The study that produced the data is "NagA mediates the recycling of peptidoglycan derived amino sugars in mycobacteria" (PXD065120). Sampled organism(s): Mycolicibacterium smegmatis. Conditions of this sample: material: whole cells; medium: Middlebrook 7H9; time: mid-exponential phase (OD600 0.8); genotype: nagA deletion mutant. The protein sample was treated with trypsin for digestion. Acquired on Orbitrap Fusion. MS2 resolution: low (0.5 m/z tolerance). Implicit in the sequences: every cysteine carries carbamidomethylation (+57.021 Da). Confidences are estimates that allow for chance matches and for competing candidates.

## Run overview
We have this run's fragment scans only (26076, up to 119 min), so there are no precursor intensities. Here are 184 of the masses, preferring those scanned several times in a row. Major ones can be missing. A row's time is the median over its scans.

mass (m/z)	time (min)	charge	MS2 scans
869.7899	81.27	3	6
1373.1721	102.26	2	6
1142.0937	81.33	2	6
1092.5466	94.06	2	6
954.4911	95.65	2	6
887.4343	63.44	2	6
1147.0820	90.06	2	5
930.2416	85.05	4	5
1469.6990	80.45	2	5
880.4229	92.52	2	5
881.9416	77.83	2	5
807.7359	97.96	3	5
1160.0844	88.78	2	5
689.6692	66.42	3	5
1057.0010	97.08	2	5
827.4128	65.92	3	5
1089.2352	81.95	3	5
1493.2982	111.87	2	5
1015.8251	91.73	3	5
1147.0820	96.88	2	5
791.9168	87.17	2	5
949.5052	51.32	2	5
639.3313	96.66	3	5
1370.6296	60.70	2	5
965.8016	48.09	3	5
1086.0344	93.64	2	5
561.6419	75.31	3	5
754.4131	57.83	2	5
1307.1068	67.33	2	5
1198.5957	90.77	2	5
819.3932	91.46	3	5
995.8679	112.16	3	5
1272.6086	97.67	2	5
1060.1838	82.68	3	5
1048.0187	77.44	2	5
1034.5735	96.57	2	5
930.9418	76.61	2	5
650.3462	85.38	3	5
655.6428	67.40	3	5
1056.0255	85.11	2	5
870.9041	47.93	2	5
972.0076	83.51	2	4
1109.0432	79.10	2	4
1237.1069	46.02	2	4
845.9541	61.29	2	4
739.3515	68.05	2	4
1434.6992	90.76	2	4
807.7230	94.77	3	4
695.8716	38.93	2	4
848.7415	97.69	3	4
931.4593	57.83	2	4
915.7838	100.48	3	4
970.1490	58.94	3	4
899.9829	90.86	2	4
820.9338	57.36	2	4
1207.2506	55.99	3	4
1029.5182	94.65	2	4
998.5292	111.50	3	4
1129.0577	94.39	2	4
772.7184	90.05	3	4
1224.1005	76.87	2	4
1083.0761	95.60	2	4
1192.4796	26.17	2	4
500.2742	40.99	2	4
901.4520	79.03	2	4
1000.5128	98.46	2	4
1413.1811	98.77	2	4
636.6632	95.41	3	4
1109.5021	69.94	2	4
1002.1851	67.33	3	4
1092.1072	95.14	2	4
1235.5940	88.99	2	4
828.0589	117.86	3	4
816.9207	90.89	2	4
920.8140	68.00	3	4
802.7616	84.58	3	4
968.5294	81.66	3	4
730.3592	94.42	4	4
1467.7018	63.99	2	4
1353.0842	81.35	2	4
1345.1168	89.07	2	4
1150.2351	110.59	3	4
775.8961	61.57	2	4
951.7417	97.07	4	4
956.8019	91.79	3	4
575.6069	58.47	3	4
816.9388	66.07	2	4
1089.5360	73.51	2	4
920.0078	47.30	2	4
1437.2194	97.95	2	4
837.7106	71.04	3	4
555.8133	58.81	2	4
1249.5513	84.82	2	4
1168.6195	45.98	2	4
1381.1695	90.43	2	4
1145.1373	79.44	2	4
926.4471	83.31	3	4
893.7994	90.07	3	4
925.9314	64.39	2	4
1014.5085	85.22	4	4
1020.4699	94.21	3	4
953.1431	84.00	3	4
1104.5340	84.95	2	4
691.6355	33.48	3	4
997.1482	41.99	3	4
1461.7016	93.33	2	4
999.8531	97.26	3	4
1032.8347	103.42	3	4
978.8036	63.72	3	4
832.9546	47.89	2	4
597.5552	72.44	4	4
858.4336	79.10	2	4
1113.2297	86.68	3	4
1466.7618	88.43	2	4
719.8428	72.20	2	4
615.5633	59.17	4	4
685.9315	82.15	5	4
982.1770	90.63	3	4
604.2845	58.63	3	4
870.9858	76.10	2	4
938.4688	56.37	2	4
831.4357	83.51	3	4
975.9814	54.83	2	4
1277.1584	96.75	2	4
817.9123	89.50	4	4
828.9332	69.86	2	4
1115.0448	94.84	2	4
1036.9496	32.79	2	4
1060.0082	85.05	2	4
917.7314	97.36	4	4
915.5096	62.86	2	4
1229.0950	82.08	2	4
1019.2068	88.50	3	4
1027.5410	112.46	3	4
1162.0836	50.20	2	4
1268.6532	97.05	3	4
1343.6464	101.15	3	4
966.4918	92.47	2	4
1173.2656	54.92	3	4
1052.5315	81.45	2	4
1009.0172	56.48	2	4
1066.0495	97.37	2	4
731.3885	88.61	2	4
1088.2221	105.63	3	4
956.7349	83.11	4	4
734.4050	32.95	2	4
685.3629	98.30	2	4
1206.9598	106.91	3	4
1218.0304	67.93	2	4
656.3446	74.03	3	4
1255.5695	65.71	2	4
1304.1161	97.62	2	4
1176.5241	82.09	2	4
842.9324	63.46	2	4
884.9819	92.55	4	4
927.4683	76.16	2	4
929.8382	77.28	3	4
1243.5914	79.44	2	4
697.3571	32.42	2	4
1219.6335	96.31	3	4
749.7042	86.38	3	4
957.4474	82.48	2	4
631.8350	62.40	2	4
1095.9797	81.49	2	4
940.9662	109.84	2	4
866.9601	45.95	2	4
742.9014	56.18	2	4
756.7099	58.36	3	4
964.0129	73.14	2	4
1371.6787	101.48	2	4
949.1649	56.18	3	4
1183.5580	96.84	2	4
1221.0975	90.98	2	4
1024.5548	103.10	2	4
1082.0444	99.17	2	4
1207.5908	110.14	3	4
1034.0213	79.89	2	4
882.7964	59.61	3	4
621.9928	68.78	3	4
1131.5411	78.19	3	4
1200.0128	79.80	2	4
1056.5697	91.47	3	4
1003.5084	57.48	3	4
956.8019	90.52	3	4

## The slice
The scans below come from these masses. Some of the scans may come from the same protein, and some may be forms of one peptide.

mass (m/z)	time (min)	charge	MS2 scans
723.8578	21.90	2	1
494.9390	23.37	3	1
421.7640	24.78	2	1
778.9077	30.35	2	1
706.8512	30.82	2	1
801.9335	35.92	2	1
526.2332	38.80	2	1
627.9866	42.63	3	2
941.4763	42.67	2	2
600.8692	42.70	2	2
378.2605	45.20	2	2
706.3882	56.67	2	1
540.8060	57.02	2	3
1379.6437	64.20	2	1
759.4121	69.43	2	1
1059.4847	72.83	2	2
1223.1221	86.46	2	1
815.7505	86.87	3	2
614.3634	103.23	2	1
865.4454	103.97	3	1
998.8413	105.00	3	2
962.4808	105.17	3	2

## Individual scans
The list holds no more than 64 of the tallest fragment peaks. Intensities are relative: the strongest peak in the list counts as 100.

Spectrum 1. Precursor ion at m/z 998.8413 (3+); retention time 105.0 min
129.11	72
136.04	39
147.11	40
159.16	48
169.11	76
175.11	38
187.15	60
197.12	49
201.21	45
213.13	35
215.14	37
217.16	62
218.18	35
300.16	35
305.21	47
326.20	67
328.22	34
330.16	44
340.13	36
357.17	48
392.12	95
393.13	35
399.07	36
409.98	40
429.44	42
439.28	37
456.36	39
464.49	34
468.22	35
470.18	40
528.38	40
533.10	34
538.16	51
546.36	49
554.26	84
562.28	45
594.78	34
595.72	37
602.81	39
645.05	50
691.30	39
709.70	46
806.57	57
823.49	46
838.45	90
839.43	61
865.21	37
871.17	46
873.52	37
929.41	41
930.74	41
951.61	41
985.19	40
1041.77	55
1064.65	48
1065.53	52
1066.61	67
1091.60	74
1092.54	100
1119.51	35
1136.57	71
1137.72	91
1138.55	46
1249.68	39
Candidate peptides:
* KYDLAEHAYPVELDTLANLFEGISSAK: very high
Fragment annotation: y1-H2O 129.11, Y immonium 136.04, y1 147.11, y2 218.18, y3 305.21, y4 392.12, y4 iso1 393.13, b7++ 429.44, b9++ 546.36, y6 562.28, b10++ 594.78, y7 691.30, y8 838.45, y8 iso1 839.43, b15++ 873.52, y9 951.61, y10 1065.53, b9 1091.60, y11 1136.57, y12 1249.68

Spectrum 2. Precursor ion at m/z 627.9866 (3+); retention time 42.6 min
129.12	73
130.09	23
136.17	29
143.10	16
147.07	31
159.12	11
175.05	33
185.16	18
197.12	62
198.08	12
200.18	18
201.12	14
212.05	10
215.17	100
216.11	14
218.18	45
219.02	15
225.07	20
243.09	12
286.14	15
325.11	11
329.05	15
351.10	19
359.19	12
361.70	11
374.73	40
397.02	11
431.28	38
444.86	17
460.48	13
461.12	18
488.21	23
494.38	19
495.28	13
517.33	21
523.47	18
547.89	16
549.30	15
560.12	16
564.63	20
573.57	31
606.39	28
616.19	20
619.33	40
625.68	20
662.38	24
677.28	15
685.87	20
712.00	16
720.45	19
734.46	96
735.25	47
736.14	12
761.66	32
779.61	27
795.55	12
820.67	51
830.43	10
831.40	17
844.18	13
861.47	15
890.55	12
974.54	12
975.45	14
Candidate peptides:
* EIGDPNGRDHALIFEAK: high
Fragment annotation: y1-H2O 129.12, y1 147.07, y2-H2O 200.18, a2 215.17, y2 218.18, b2-H2O 225.07, b2 243.09, y4 494.38, y12++ or b13-H2O++ 685.87, y6 720.45, y13++ 734.46, y15++ 820.67

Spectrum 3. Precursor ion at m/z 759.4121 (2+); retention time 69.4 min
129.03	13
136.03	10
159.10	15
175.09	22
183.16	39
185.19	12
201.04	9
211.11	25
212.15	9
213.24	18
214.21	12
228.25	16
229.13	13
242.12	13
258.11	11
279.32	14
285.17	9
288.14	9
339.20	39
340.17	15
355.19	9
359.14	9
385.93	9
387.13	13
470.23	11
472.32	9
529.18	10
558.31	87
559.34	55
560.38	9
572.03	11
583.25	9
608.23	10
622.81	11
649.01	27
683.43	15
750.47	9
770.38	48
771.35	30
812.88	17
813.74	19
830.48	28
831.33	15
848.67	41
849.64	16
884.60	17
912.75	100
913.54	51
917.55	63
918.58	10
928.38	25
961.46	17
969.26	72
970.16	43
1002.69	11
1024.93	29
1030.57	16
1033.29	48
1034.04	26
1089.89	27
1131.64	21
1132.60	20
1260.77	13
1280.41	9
Candidate peptides:
* TGVETLSGTAELIAR: very high
Fragment annotation: b2 159.10, y1 175.09, b3 258.11, y3 359.14, b4 387.13, b5-H2O 470.23, y4 472.32, b6-H2O 583.25, prec-H2O++ 750.47, y8 830.48, y8 iso1 831.33, y9 917.55, y9 iso1 918.58, y10 1030.57, y11 1131.64, y12 1260.77

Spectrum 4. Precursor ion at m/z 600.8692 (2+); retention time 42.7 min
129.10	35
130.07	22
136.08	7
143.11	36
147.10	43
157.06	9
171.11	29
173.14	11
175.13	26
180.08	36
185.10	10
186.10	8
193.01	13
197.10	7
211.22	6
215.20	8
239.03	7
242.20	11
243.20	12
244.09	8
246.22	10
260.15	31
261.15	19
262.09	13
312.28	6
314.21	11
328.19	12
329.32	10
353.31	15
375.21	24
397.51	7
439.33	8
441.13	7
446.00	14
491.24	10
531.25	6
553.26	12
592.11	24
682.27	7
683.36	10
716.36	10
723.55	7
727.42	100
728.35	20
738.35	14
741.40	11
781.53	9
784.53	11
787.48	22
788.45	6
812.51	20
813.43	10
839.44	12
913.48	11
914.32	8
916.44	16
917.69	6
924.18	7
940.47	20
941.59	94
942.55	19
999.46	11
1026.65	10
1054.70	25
Candidate peptides:
* RLLGLTSAELK: very high
Fragment annotation: a1 129.10, y1 147.10, a2 or y2-H2O 242.20, y2-NH3 243.20, y2 260.15, b5 553.26, prec-H2O++ 592.11, b7-H2O 723.55, b7 741.40, a8 784.53, b8 812.51, b8 iso1 813.43, b9 941.59, b9 iso1 942.55, y10-H2O or a10 1026.65, b10 1054.70

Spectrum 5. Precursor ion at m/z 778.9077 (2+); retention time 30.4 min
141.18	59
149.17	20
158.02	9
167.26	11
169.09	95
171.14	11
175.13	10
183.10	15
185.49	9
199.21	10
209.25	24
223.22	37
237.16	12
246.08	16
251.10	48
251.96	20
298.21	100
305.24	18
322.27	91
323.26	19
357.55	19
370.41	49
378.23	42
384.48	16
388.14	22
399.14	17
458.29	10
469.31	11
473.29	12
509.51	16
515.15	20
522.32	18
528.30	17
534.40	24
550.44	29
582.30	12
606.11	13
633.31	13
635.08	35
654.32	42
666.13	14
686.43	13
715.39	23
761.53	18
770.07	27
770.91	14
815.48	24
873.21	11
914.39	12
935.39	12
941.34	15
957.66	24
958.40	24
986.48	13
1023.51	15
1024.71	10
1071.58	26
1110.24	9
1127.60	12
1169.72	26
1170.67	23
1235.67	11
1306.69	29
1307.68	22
Candidate peptides:
* HLHVLSQHAPDFR: very high
Fragment annotation: y1 175.13, a2 223.22, b2 251.10, y2-NH3 305.24, y2 322.27, b3-H2O 370.41, b3 388.14, b4-H2O 469.31, y4 534.40, b5-H2O 582.30, y11++ 654.32, prec-H2O++ 770.07, b7 815.48, y8 957.66, b9 1023.51, b9 iso1 1024.71, y10 1169.72, y10 iso1 1170.67, b11 1235.67, y11 1306.69, y11 iso1 1307.68

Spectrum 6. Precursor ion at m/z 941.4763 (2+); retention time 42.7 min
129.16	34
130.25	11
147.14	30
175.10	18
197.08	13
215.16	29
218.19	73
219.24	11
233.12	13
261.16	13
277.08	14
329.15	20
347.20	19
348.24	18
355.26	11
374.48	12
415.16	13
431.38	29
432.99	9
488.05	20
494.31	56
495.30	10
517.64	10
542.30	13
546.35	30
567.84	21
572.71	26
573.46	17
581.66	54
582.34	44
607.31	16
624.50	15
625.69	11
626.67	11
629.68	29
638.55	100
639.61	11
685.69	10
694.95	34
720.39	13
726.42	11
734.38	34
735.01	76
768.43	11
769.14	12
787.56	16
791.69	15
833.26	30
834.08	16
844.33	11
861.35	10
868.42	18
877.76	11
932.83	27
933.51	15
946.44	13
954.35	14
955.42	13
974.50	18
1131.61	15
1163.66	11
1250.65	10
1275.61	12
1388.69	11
The same neutral mass as scan 2, at another charge and at about the same time. The peaks in common include that scan's y1, y2, y4, y6 and y13++.
Candidate peptides:
* EIGDPNGRDHALIFEAK: very high
Fragment annotation: y1-H2O 129.16, y1 147.14, a2 215.16, y2 218.19, y3-H2O 329.15, y3 347.20, b4 415.16, y4 494.31, y4 iso1 495.30, b11++ 581.66, y5 607.31, b12++ 638.55, b13++ 694.95, y6 720.39, y13++ 734.38, b15++ 833.26, prec-H2O++ 932.83, b9 954.35, b12 1275.61, b13 1388.69

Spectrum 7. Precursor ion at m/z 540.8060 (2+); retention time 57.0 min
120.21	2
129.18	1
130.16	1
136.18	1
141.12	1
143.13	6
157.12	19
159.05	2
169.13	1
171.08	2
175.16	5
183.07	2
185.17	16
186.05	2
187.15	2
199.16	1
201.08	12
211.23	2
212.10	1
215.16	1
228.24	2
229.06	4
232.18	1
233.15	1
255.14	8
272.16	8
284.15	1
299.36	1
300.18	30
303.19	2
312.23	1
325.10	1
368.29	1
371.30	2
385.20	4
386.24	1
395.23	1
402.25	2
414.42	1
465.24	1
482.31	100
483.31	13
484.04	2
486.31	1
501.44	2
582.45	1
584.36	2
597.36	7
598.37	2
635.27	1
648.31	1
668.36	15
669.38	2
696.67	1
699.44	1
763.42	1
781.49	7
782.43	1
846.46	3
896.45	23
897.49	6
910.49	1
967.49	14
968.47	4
Candidate peptides:
* IADIADPLPR: very high
Fragment annotation: a2 or y1-H2O 157.12, y1 175.16, b2 185.17, y2-NH3 255.14, y2 or a3 272.16, b3 300.18, y4 482.31, y4 iso1 483.31, y5 597.36, y5 iso1 598.37, y6 668.36, y6 iso1 669.38, y8 896.45, y8 iso1 897.49, y9 967.49, y9 iso1 968.47

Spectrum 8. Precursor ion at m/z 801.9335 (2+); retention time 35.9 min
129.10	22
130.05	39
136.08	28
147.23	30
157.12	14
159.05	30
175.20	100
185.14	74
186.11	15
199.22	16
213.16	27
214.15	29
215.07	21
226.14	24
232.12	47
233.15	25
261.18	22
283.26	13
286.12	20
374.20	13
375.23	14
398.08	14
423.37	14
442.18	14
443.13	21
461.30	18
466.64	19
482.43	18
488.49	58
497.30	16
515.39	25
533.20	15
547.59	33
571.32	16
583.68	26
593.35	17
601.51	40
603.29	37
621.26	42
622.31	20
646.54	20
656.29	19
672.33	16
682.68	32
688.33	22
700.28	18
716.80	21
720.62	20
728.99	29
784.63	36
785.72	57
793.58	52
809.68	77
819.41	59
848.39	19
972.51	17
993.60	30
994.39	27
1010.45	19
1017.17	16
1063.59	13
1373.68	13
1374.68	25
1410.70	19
Candidate peptides:
* LVAGGTERPEAYALR: high
Fragment annotation: Y immonium 136.08, y1-H2O 157.12, y1 175.20, a2 185.14, b2 213.16, b5 398.08, y8++ 488.49, y5 593.35, y10++ 603.29, b8 784.63, y7 819.41, b10 1010.45, b11-H2O 1063.59, y13-NH3 1373.68, b14-H2O 1410.70

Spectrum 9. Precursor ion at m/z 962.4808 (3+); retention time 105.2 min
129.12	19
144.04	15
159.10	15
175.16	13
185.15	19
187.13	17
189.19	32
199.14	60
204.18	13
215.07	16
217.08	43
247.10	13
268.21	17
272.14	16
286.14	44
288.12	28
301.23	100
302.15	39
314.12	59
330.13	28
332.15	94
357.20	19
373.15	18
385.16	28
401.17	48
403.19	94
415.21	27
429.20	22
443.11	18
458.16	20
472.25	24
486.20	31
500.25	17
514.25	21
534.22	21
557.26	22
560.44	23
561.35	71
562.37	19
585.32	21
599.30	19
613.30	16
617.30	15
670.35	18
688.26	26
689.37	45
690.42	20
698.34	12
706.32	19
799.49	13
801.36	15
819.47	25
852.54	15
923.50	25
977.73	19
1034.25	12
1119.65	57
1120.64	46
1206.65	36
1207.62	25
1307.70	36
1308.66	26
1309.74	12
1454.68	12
Candidate peptides:
* DTDAMTALLADDVVFTSPVAYKPYPGK: very high
Fragment annotation: y1-H2O 129.12, y2-NH3 187.13, a2 189.19, b2-H2O 199.14, y2 204.18, b2 217.08, y3 301.23, b3-H2O 314.12, b3 332.15, b4-H2O 385.16, b4 403.19, b5 534.22, y10++ 560.44, y5 561.35, y5 iso1 562.37, b6-H2O or b12++ 617.30, b7-H2O 688.26, y6 689.37, y6 iso1 690.42, b7 706.32, b8-H2O 801.36, b8 819.47, y7 852.54, y8 923.50, y18++ 977.73, y19++ 1034.25, y10 1119.65, y10 iso1 1120.64, y11 1206.65, y11 iso1 1207.62, y12 1307.70, y12 iso1 1308.66, y13 1454.68

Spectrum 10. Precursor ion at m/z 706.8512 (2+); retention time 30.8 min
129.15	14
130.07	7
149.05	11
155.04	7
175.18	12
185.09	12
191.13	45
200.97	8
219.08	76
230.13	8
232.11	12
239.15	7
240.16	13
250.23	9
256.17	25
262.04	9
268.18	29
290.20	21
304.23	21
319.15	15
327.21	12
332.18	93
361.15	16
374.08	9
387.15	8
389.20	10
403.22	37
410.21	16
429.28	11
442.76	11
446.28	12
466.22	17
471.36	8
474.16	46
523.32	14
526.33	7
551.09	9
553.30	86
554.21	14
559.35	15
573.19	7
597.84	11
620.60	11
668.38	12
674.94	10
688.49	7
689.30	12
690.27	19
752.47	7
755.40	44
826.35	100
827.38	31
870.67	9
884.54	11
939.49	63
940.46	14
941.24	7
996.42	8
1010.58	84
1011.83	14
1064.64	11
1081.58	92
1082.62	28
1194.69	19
Candidate peptides:
* M[Oxidation]ALAALASDSPHGR: very high
Fragment annotation: y1 175.18, a2 191.13, b2 219.08, y2 232.11, a3 304.23, b3 332.18, b4 403.22, a5 446.28, y4 466.22, b5 474.16, y5 553.30, y5 iso1 554.21, a6 559.35, y12++ 597.84, y6 668.38, y7 755.40, y8 826.35, y8 iso1 827.38, y9 939.49, y9 iso1 940.46, y10 1010.58, y11 1081.58, y11 iso1 1082.62, y12 1194.69

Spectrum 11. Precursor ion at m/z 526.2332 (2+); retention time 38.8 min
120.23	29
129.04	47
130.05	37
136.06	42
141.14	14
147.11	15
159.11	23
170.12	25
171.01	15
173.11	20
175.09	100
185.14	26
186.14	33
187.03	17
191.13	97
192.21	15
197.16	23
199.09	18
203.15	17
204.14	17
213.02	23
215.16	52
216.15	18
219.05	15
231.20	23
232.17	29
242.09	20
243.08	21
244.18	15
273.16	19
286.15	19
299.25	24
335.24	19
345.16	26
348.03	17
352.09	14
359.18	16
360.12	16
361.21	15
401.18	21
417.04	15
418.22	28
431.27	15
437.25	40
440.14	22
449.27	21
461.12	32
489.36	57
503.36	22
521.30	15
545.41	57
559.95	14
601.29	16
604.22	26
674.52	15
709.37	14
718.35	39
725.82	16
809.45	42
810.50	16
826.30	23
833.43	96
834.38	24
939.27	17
Candidate peptides:
* AFDNDAGWR: very high
Fragment annotation: F immonium 120.23, W immonium 159.11, y1 175.09, a2 191.13, b2 219.05, y3-NH3 401.18, y3 418.22, y4 489.36, y5 604.22, y6 718.35, y7 833.43, y7 iso1 834.38

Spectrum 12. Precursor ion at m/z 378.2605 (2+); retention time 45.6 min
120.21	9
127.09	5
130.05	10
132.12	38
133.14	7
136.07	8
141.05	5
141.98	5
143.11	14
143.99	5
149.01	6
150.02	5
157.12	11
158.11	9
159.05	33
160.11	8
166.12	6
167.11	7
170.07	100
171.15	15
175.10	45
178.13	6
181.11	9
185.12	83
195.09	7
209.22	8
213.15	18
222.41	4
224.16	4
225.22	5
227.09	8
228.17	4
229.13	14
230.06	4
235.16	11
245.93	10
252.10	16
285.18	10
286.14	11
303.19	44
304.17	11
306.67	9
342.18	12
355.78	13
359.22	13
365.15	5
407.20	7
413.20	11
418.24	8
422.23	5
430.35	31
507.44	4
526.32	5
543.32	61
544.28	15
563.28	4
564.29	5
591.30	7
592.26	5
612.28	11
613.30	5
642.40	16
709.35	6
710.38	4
Candidate peptides:
* IVIALAR: very high
Fragment annotation: y1-H2O 157.12, y1 175.10, a2 185.12, b2-H2O 195.09, b2 213.15, y2-NH3 229.13, y3-NH3 342.18, y3 359.22, y4-NH3 413.20, y4 430.35, y5-NH3 526.32, y5 543.32, y5 iso1 544.28, b6-H2O 563.28, y6 642.40

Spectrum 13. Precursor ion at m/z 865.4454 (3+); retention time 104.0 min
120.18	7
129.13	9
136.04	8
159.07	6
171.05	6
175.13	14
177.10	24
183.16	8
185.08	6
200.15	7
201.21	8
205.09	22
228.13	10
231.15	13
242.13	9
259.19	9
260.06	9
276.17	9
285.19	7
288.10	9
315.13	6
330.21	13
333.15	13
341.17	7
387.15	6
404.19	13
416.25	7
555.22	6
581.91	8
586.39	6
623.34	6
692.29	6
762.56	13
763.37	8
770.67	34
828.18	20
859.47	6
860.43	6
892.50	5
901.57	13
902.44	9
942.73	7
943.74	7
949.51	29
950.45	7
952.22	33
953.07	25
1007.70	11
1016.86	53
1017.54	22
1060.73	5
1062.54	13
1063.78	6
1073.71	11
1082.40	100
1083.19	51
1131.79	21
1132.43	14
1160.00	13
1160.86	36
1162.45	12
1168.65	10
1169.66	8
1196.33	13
Candidate peptides:
* GFAGVMETFDNTRPIVAAMAVGIAR: very high
Fragment annotation: F immonium 120.18, y1 175.13, a2 177.10, b2 205.09, y2-H2O 228.13, b3 276.17, b4-H2O 315.13, b4 333.15, y3-H2O 341.17, a5 404.19, y4 416.25, y6 586.39, b7 692.29, b14++ 762.56, y15++ 770.67, y16++ 828.18, y17-H2O++ 892.50, y17++ 901.57, y18++ 952.22, y19-H2O++ 1007.70, y19++ 1016.86, y20++ 1082.40, y21++ 1131.79, y22++ 1160.00, y12 1168.65, y12 iso1 1169.66

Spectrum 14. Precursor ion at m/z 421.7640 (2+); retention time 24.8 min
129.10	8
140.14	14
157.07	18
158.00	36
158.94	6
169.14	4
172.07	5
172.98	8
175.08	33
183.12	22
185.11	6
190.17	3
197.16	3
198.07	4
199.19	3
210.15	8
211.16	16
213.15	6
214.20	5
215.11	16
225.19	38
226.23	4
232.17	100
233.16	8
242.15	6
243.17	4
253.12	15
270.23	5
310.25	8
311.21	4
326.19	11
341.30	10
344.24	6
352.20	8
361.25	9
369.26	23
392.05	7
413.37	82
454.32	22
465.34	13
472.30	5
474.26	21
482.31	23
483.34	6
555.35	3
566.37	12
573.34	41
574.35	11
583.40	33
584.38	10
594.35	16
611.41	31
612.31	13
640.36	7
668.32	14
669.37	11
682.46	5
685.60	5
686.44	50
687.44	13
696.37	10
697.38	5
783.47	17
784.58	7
Candidate peptides:
* RLVLEGR: very high
Fragment annotation: a1 129.10, y1-H2O 157.07, y1 175.08, y2-NH3 215.11, y2 232.17, a2 242.15, b2-NH3 253.12, b2 270.23, a3 341.30, b3-NH3 352.20, y3 361.25, b3 369.26, a4 454.32, b4-NH3 465.34, y4 474.26, b4 482.31, b4 iso1 483.34, y5-H2O 555.35, y5 573.34, y5 iso1 574.35, b5-NH3 594.35, b5 611.41, b5 iso1 612.31, a6 640.36, b6 668.32, y6 686.44, y6 iso1 687.44

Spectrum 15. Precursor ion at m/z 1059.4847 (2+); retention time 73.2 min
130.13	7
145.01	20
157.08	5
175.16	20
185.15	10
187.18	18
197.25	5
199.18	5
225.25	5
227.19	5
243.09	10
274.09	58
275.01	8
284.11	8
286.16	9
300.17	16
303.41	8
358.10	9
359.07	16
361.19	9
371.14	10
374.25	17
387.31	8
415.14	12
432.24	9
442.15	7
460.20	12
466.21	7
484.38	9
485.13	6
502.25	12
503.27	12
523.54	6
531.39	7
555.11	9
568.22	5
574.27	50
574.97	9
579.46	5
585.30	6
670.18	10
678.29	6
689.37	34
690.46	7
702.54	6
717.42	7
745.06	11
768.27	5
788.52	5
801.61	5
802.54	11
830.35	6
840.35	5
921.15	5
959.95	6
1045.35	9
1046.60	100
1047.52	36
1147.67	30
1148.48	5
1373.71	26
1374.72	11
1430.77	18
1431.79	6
Candidate peptides:
* SGEIDADGPETPFIDAEAQR: very high
Fragment annotation: b2 145.01, y1-H2O 157.08, y1 175.16, b3 274.09, y2-NH3 286.16, y2 303.41, y3 374.25, b4 387.31, b5-H2O 484.38, b5 502.25, y4 503.27, y5 574.27, b7-H2O 670.18, y6 689.37, y6 iso1 690.46, a8 717.42, y7 802.54, y9 1046.60, y9 iso1 1047.52, y10 1147.67, y10 iso1 1148.48, y12 1373.71, y12 iso1 1374.72, y13 1430.77, y13 iso1 1431.79

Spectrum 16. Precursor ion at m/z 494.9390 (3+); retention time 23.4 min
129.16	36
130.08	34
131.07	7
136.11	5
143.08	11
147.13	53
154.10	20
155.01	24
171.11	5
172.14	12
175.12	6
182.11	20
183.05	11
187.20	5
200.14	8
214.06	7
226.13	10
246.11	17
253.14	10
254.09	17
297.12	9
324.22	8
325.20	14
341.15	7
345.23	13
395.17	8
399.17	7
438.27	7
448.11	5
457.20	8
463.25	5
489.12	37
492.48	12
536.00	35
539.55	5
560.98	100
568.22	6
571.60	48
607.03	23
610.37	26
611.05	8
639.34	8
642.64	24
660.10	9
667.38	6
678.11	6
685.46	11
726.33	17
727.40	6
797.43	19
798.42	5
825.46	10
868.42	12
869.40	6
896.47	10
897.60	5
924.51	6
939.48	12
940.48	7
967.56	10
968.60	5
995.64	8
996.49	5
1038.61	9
Candidate peptides:
* QAAAASAARPQDVVK: very high
Fragment annotation: y1-H2O 129.16, y1 147.13, a2 172.14, b2-H2O 182.11, b2 200.14, y2 246.11, b3-H2O 253.14, b3-NH3 254.09, b4-H2O 324.22, b4-NH3 325.20, y3 345.23, b5-H2O 395.17, y8++ 457.20, prec-H2O+++ 489.12, y9++ 492.48, y10++ 536.00, b12-H2O++ 560.98, y11++ 571.60, y12++ 607.03, b13-H2O++ 610.37, y13++ 642.64, b14-H2O++ 660.10, y6-H2O 667.38, y14++ 678.11, y6 685.46

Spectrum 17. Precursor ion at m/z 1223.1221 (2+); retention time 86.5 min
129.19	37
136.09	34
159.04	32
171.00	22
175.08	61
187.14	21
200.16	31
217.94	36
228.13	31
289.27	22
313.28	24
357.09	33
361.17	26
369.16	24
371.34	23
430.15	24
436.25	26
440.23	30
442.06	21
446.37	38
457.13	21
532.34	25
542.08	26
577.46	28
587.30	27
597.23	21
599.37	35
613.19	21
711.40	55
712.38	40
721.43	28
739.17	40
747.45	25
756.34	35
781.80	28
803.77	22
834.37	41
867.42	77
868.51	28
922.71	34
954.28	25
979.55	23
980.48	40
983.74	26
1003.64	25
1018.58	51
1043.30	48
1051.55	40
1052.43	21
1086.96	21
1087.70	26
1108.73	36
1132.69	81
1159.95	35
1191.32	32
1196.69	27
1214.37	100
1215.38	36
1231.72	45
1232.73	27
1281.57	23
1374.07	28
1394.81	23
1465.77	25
Candidate peptides:
* AAEAGSDHQLAYVNALTTSVLSAR: very high
Fragment annotation: Y immonium 136.09, y1 175.08, y2-H2O 228.13, y4 446.37, b8-H2O 721.43, b8 739.17, y8 834.37, b9 867.42, b9 iso1 868.51, y17++ 922.71, b10 980.48, y10 1018.58, b11 1051.55, b11 iso1 1052.43, y21++ 1087.70, y11 1132.69, b12-H2O 1196.69, prec-H2O++ 1214.37, y12 1231.72, y12 iso1 1232.73, y13 1394.81, y14 1465.77

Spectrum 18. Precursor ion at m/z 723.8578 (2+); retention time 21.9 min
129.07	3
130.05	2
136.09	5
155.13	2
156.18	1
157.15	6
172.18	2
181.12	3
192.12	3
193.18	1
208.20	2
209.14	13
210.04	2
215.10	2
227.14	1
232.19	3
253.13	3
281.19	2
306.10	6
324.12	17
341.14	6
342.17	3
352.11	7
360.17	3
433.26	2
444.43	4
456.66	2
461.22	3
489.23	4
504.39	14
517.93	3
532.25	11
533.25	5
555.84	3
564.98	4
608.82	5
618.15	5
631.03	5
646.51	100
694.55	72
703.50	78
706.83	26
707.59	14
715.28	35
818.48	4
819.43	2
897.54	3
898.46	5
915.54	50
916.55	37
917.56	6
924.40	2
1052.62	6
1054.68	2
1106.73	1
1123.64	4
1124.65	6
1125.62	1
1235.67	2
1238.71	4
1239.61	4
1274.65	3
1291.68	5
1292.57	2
Candidate peptides:
* AHDAHPGTSELVGR: very high
Fragment annotation: y1-H2O 157.15, a2 181.12, b2-NH3 192.12, b2 209.14, y2-NH3 215.10, y2 232.19, b3-H2O 306.10, b3 324.12, y4 444.43, a5 504.39, b5 532.25, b5 iso1 533.25, prec-H2O++ 715.28, y8 818.48, y8 iso1 819.43, y9-H2O 897.54, y9-NH3 898.46, y9 915.54, y9 iso1 916.55, y10 1052.62, y11 1123.64, y12 1238.71, y12 iso1 1239.61

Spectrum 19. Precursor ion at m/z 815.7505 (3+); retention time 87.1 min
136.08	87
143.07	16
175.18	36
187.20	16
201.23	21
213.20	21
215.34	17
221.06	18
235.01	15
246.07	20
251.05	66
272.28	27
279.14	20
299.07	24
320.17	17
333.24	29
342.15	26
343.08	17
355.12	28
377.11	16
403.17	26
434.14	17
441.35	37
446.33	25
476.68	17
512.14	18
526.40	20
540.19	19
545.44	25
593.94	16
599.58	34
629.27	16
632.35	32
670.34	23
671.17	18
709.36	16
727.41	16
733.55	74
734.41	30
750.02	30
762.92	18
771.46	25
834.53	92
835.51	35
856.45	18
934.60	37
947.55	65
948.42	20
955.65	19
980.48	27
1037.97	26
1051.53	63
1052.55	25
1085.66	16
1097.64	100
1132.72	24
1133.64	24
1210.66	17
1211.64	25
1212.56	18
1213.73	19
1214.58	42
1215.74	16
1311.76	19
Same neutral mass as scan 17, in a different charge state. The peaks in common include that scan's b10, b11, y1, y4, y8 and y11.
Candidate peptides:
* AAEAGSDHQLAYVNALTTSVLSAR: very high
Fragment annotation: Y immonium 136.08, b2 143.07, y1 175.18, y2 246.07, b3 272.28, y3 333.24, b9++ 434.14, y4 446.33, b11++ 526.40, y5 545.44, y6 632.35, y7 or y14++ 733.55, b15++ 750.02, y8 834.53, y8 iso1 835.51, y9 947.55, y9 iso1 948.42, b10 980.48, b11 1051.53, b11 iso1 1052.55, y11 1132.72, y12-H2O 1213.73, b12 1214.58, b12 iso1 1215.74

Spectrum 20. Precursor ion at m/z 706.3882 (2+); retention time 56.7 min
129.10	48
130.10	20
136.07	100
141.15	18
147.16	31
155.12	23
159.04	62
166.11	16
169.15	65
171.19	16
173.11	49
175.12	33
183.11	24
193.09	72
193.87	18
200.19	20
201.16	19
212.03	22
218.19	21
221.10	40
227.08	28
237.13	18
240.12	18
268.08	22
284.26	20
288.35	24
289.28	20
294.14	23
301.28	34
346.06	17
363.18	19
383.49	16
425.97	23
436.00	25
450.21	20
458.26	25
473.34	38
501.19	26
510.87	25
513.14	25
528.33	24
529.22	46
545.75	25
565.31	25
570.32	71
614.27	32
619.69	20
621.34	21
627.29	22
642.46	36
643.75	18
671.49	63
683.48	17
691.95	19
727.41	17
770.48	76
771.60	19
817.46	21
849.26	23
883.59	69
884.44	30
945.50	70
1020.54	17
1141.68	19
Candidate peptides:
* IDYHLVTPGLAGR: very high
Fragment annotation: Y immonium 136.07, y1 175.12, y5 473.34, a4 501.19, y10++ 510.87, b4 529.22, y6 570.32, b5 642.46, y7 671.49, y8 770.48, y8 iso1 771.60, y9 883.59, y9 iso1 884.44, y10 1020.54

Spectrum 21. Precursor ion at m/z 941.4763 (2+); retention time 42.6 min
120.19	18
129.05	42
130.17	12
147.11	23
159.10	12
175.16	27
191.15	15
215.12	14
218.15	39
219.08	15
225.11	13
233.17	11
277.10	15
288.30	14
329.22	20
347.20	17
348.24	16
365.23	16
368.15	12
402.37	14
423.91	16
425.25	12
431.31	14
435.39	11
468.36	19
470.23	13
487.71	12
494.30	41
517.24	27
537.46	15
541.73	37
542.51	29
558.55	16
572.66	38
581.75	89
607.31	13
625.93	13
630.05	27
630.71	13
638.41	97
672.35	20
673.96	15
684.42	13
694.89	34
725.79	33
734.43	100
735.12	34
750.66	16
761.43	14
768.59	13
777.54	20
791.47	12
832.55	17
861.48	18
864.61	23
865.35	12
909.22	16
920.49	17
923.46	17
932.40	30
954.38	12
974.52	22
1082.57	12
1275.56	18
Same precursor as scan 6 and at about the same time. Recurring here: scan 6's b12++, b13++, y1, y2, y3, y4, y5 and y13++.
Candidate peptides:
* EIGDPNGRDHALIFEAK: very high
Fragment annotation: F immonium 120.19, y1-H2O 129.05, y1 147.11, a2 215.12, y2 218.15, b2-H2O 225.11, y3-H2O 329.22, y3 347.20, y4 494.30, b11++ 581.75, y5 607.31, b12++ 638.41, b13++ 694.89, y13++ 734.43, b14++ 768.59, y7 791.47, prec-H2O++ 932.40, b9 954.38, b12 1275.56

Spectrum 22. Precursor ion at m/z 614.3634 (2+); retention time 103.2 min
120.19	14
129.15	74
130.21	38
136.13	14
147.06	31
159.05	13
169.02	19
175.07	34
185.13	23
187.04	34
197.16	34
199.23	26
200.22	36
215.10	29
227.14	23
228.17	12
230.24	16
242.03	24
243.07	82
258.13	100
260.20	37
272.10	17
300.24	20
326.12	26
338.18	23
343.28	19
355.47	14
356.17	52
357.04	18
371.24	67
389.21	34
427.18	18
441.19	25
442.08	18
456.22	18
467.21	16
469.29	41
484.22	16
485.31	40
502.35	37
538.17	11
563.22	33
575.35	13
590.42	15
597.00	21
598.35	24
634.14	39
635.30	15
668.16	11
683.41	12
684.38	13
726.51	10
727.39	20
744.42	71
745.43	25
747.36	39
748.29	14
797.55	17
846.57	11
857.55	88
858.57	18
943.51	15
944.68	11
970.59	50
Candidate peptides:
* AGELLEILELK: very high
Fragment annotation: b2 or y1-H2O 129.15, y1 147.06, b3 258.13, y2 260.20, a4 343.28, b4 371.24, y3 389.21, b5 484.22, y4 502.35, y5-NH3 598.35, b7 726.51, y6-NH3 727.39, y6 744.42, y6 iso1 745.43, y7 857.55, y7 iso1 858.57, y8 970.59

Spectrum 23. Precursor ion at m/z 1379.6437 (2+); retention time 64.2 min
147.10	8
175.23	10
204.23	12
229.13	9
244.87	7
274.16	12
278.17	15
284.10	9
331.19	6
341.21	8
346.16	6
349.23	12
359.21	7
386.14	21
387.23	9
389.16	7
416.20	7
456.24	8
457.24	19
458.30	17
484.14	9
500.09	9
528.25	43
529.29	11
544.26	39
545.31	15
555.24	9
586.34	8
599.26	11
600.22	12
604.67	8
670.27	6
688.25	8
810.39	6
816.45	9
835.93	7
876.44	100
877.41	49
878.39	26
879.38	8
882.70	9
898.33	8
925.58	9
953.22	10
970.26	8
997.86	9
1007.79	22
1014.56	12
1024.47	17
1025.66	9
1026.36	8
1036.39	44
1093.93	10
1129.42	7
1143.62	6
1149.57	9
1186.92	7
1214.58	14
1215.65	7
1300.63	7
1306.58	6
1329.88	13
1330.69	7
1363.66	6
Against scan 15, the neutral mass is about 640.32 Da heavier. Shared peaks include that scan's b3. Shifted by that mass: scan 15's y3 to 1014.56 (y10 here), y4 to 1143.62 (y11 here), y5 to 1214.58 (y12 here), y6 to 1329.88 (y13 here).
Candidate peptides:
* SGEIDADGPETPFIDAEAQRDPTAAGK: very high
Fragment annotation: y1 147.10, y2 204.23, b3 274.16, y4 346.16, a4 359.21, b5-H2O 484.14, y6 544.26, b6-H2O 555.24, b7-H2O 670.27, b7 688.25, y9-H2O 925.58, b10-H2O 953.22, y19++ 1007.79, y10 1014.56, y20++ 1036.39, y21++ 1093.93, y22++ 1129.42, y11 1143.62, y23++ 1186.92, y12 1214.58, y12 iso1 1215.65, y13 1329.88, y13 iso1 1330.69

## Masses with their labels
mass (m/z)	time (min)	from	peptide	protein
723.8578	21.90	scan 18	AHDAHPGTSELVGR	2,5-dioxovalerate dehydrogenase (A0R5B7)
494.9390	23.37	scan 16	QAAAASAARPQDVVK	Aminopeptidase N (I7FI17)
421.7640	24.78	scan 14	RLVLEGR	Aminopeptidase N (I7FI17)
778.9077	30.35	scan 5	HLHVLSQHAPDFR	Putative gluconeogenesis factor (I7G8D5)
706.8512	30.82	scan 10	M[Oxidation]ALAALASDSPHGR	Putative gluconeogenesis factor (I7G8D5)
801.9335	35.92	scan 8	LVAGGTERPEAYALR	Exodeoxyribonuclease III Xth (I7G647)
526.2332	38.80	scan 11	AFDNDAGWR	Exodeoxyribonuclease III Xth (I7G647)
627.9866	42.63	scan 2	EIGDPNGRDHALIFEAK	NADH:flavin oxidoreductase/nadh oxidase (I7GB82)
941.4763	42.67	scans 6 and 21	EIGDPNGRDHALIFEAK	NADH:flavin oxidoreductase/nadh oxidase (I7GB82)
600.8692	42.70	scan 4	RLLGLTSAELK	fadE23
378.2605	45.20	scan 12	IVIALAR	Aminopeptidase N (I7FI17)
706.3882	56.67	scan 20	IDYHLVTPGLAGR	Exodeoxyribonuclease III Xth (I7G647)
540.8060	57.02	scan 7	IADIADPLPR	Aminopeptidase N (I7FI17)
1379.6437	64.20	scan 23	SGEIDADGPETPFIDAEAQRDPTAAGK	Aminopeptidase N (I7FI17)
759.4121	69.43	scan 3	TGVETLSGTAELIAR	2,5-dioxovalerate dehydrogenase (A0R5B7)
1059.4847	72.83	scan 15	SGEIDADGPETPFIDAEAQR	Aminopeptidase N (I7FI17)
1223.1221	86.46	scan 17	AAEAGSDHQLAYVNALTTSVLSAR	Aminopeptidase N (I7FI17)
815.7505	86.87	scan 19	AAEAGSDHQLAYVNALTTSVLSAR	Aminopeptidase N (I7FI17)
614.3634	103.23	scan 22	AGELLEILELK	2,5-dioxovalerate dehydrogenase (A0R5B7)
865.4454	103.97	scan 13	GFAGVMETFDNTRPIVAAMAVGIAR	fadE23
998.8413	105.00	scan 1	KYDLAEHAYPVELDTLANLFEGISSAK	fadE23
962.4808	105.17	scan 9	DTDAMTALLADDVVFTSPVAYKPYPGK	NADH:flavin oxidoreductase/nadh oxidase (I7GB82)

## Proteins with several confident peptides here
- Scans 1, 4 and 13: 3 peptides of Acyl-CoA dehydrogenase (fadE23, I7G5N6). These scans cover residues 32-58, 248-272 and 396-406 of its 406 residues.
- Scans 2, 6, 9 and 21: 2 peptides of NADH:flavin oxidoreductase/nadh oxidase (MSMEI_6426, I7GB82). These scans cover residues 12-38 and 60-76 of its 131 residues.
- Scans 3, 18 and 22: 3 peptides of 2,5-dioxovalerate dehydrogenase (MSMEG_6134, A0R5B7). These scans cover residues 192-205, 353-367 and 441-451 of its 532 residues.
- Scans 5 and 10: 2 peptides of Putative gluconeogenesis factor (MSMEI_3002, I7G8D5). These scans cover residues 58-71 and 242-254 of its 354 residues.
- Scans 7, 12, 14, 15, 16, 17, 19 and 23: 7 peptides of Aminopeptidase N (MSMEI_4573, I7FI17). These scans cover residues 558-567, 643-666, 697-730, 732-746 and 839-845 of its 860 residues.
- Scans 8, 11 and 20: 3 peptides of Exodeoxyribonuclease III Xth (MSMEI_1617, I7G647). These scans cover residues 224-260 of its 273 residues.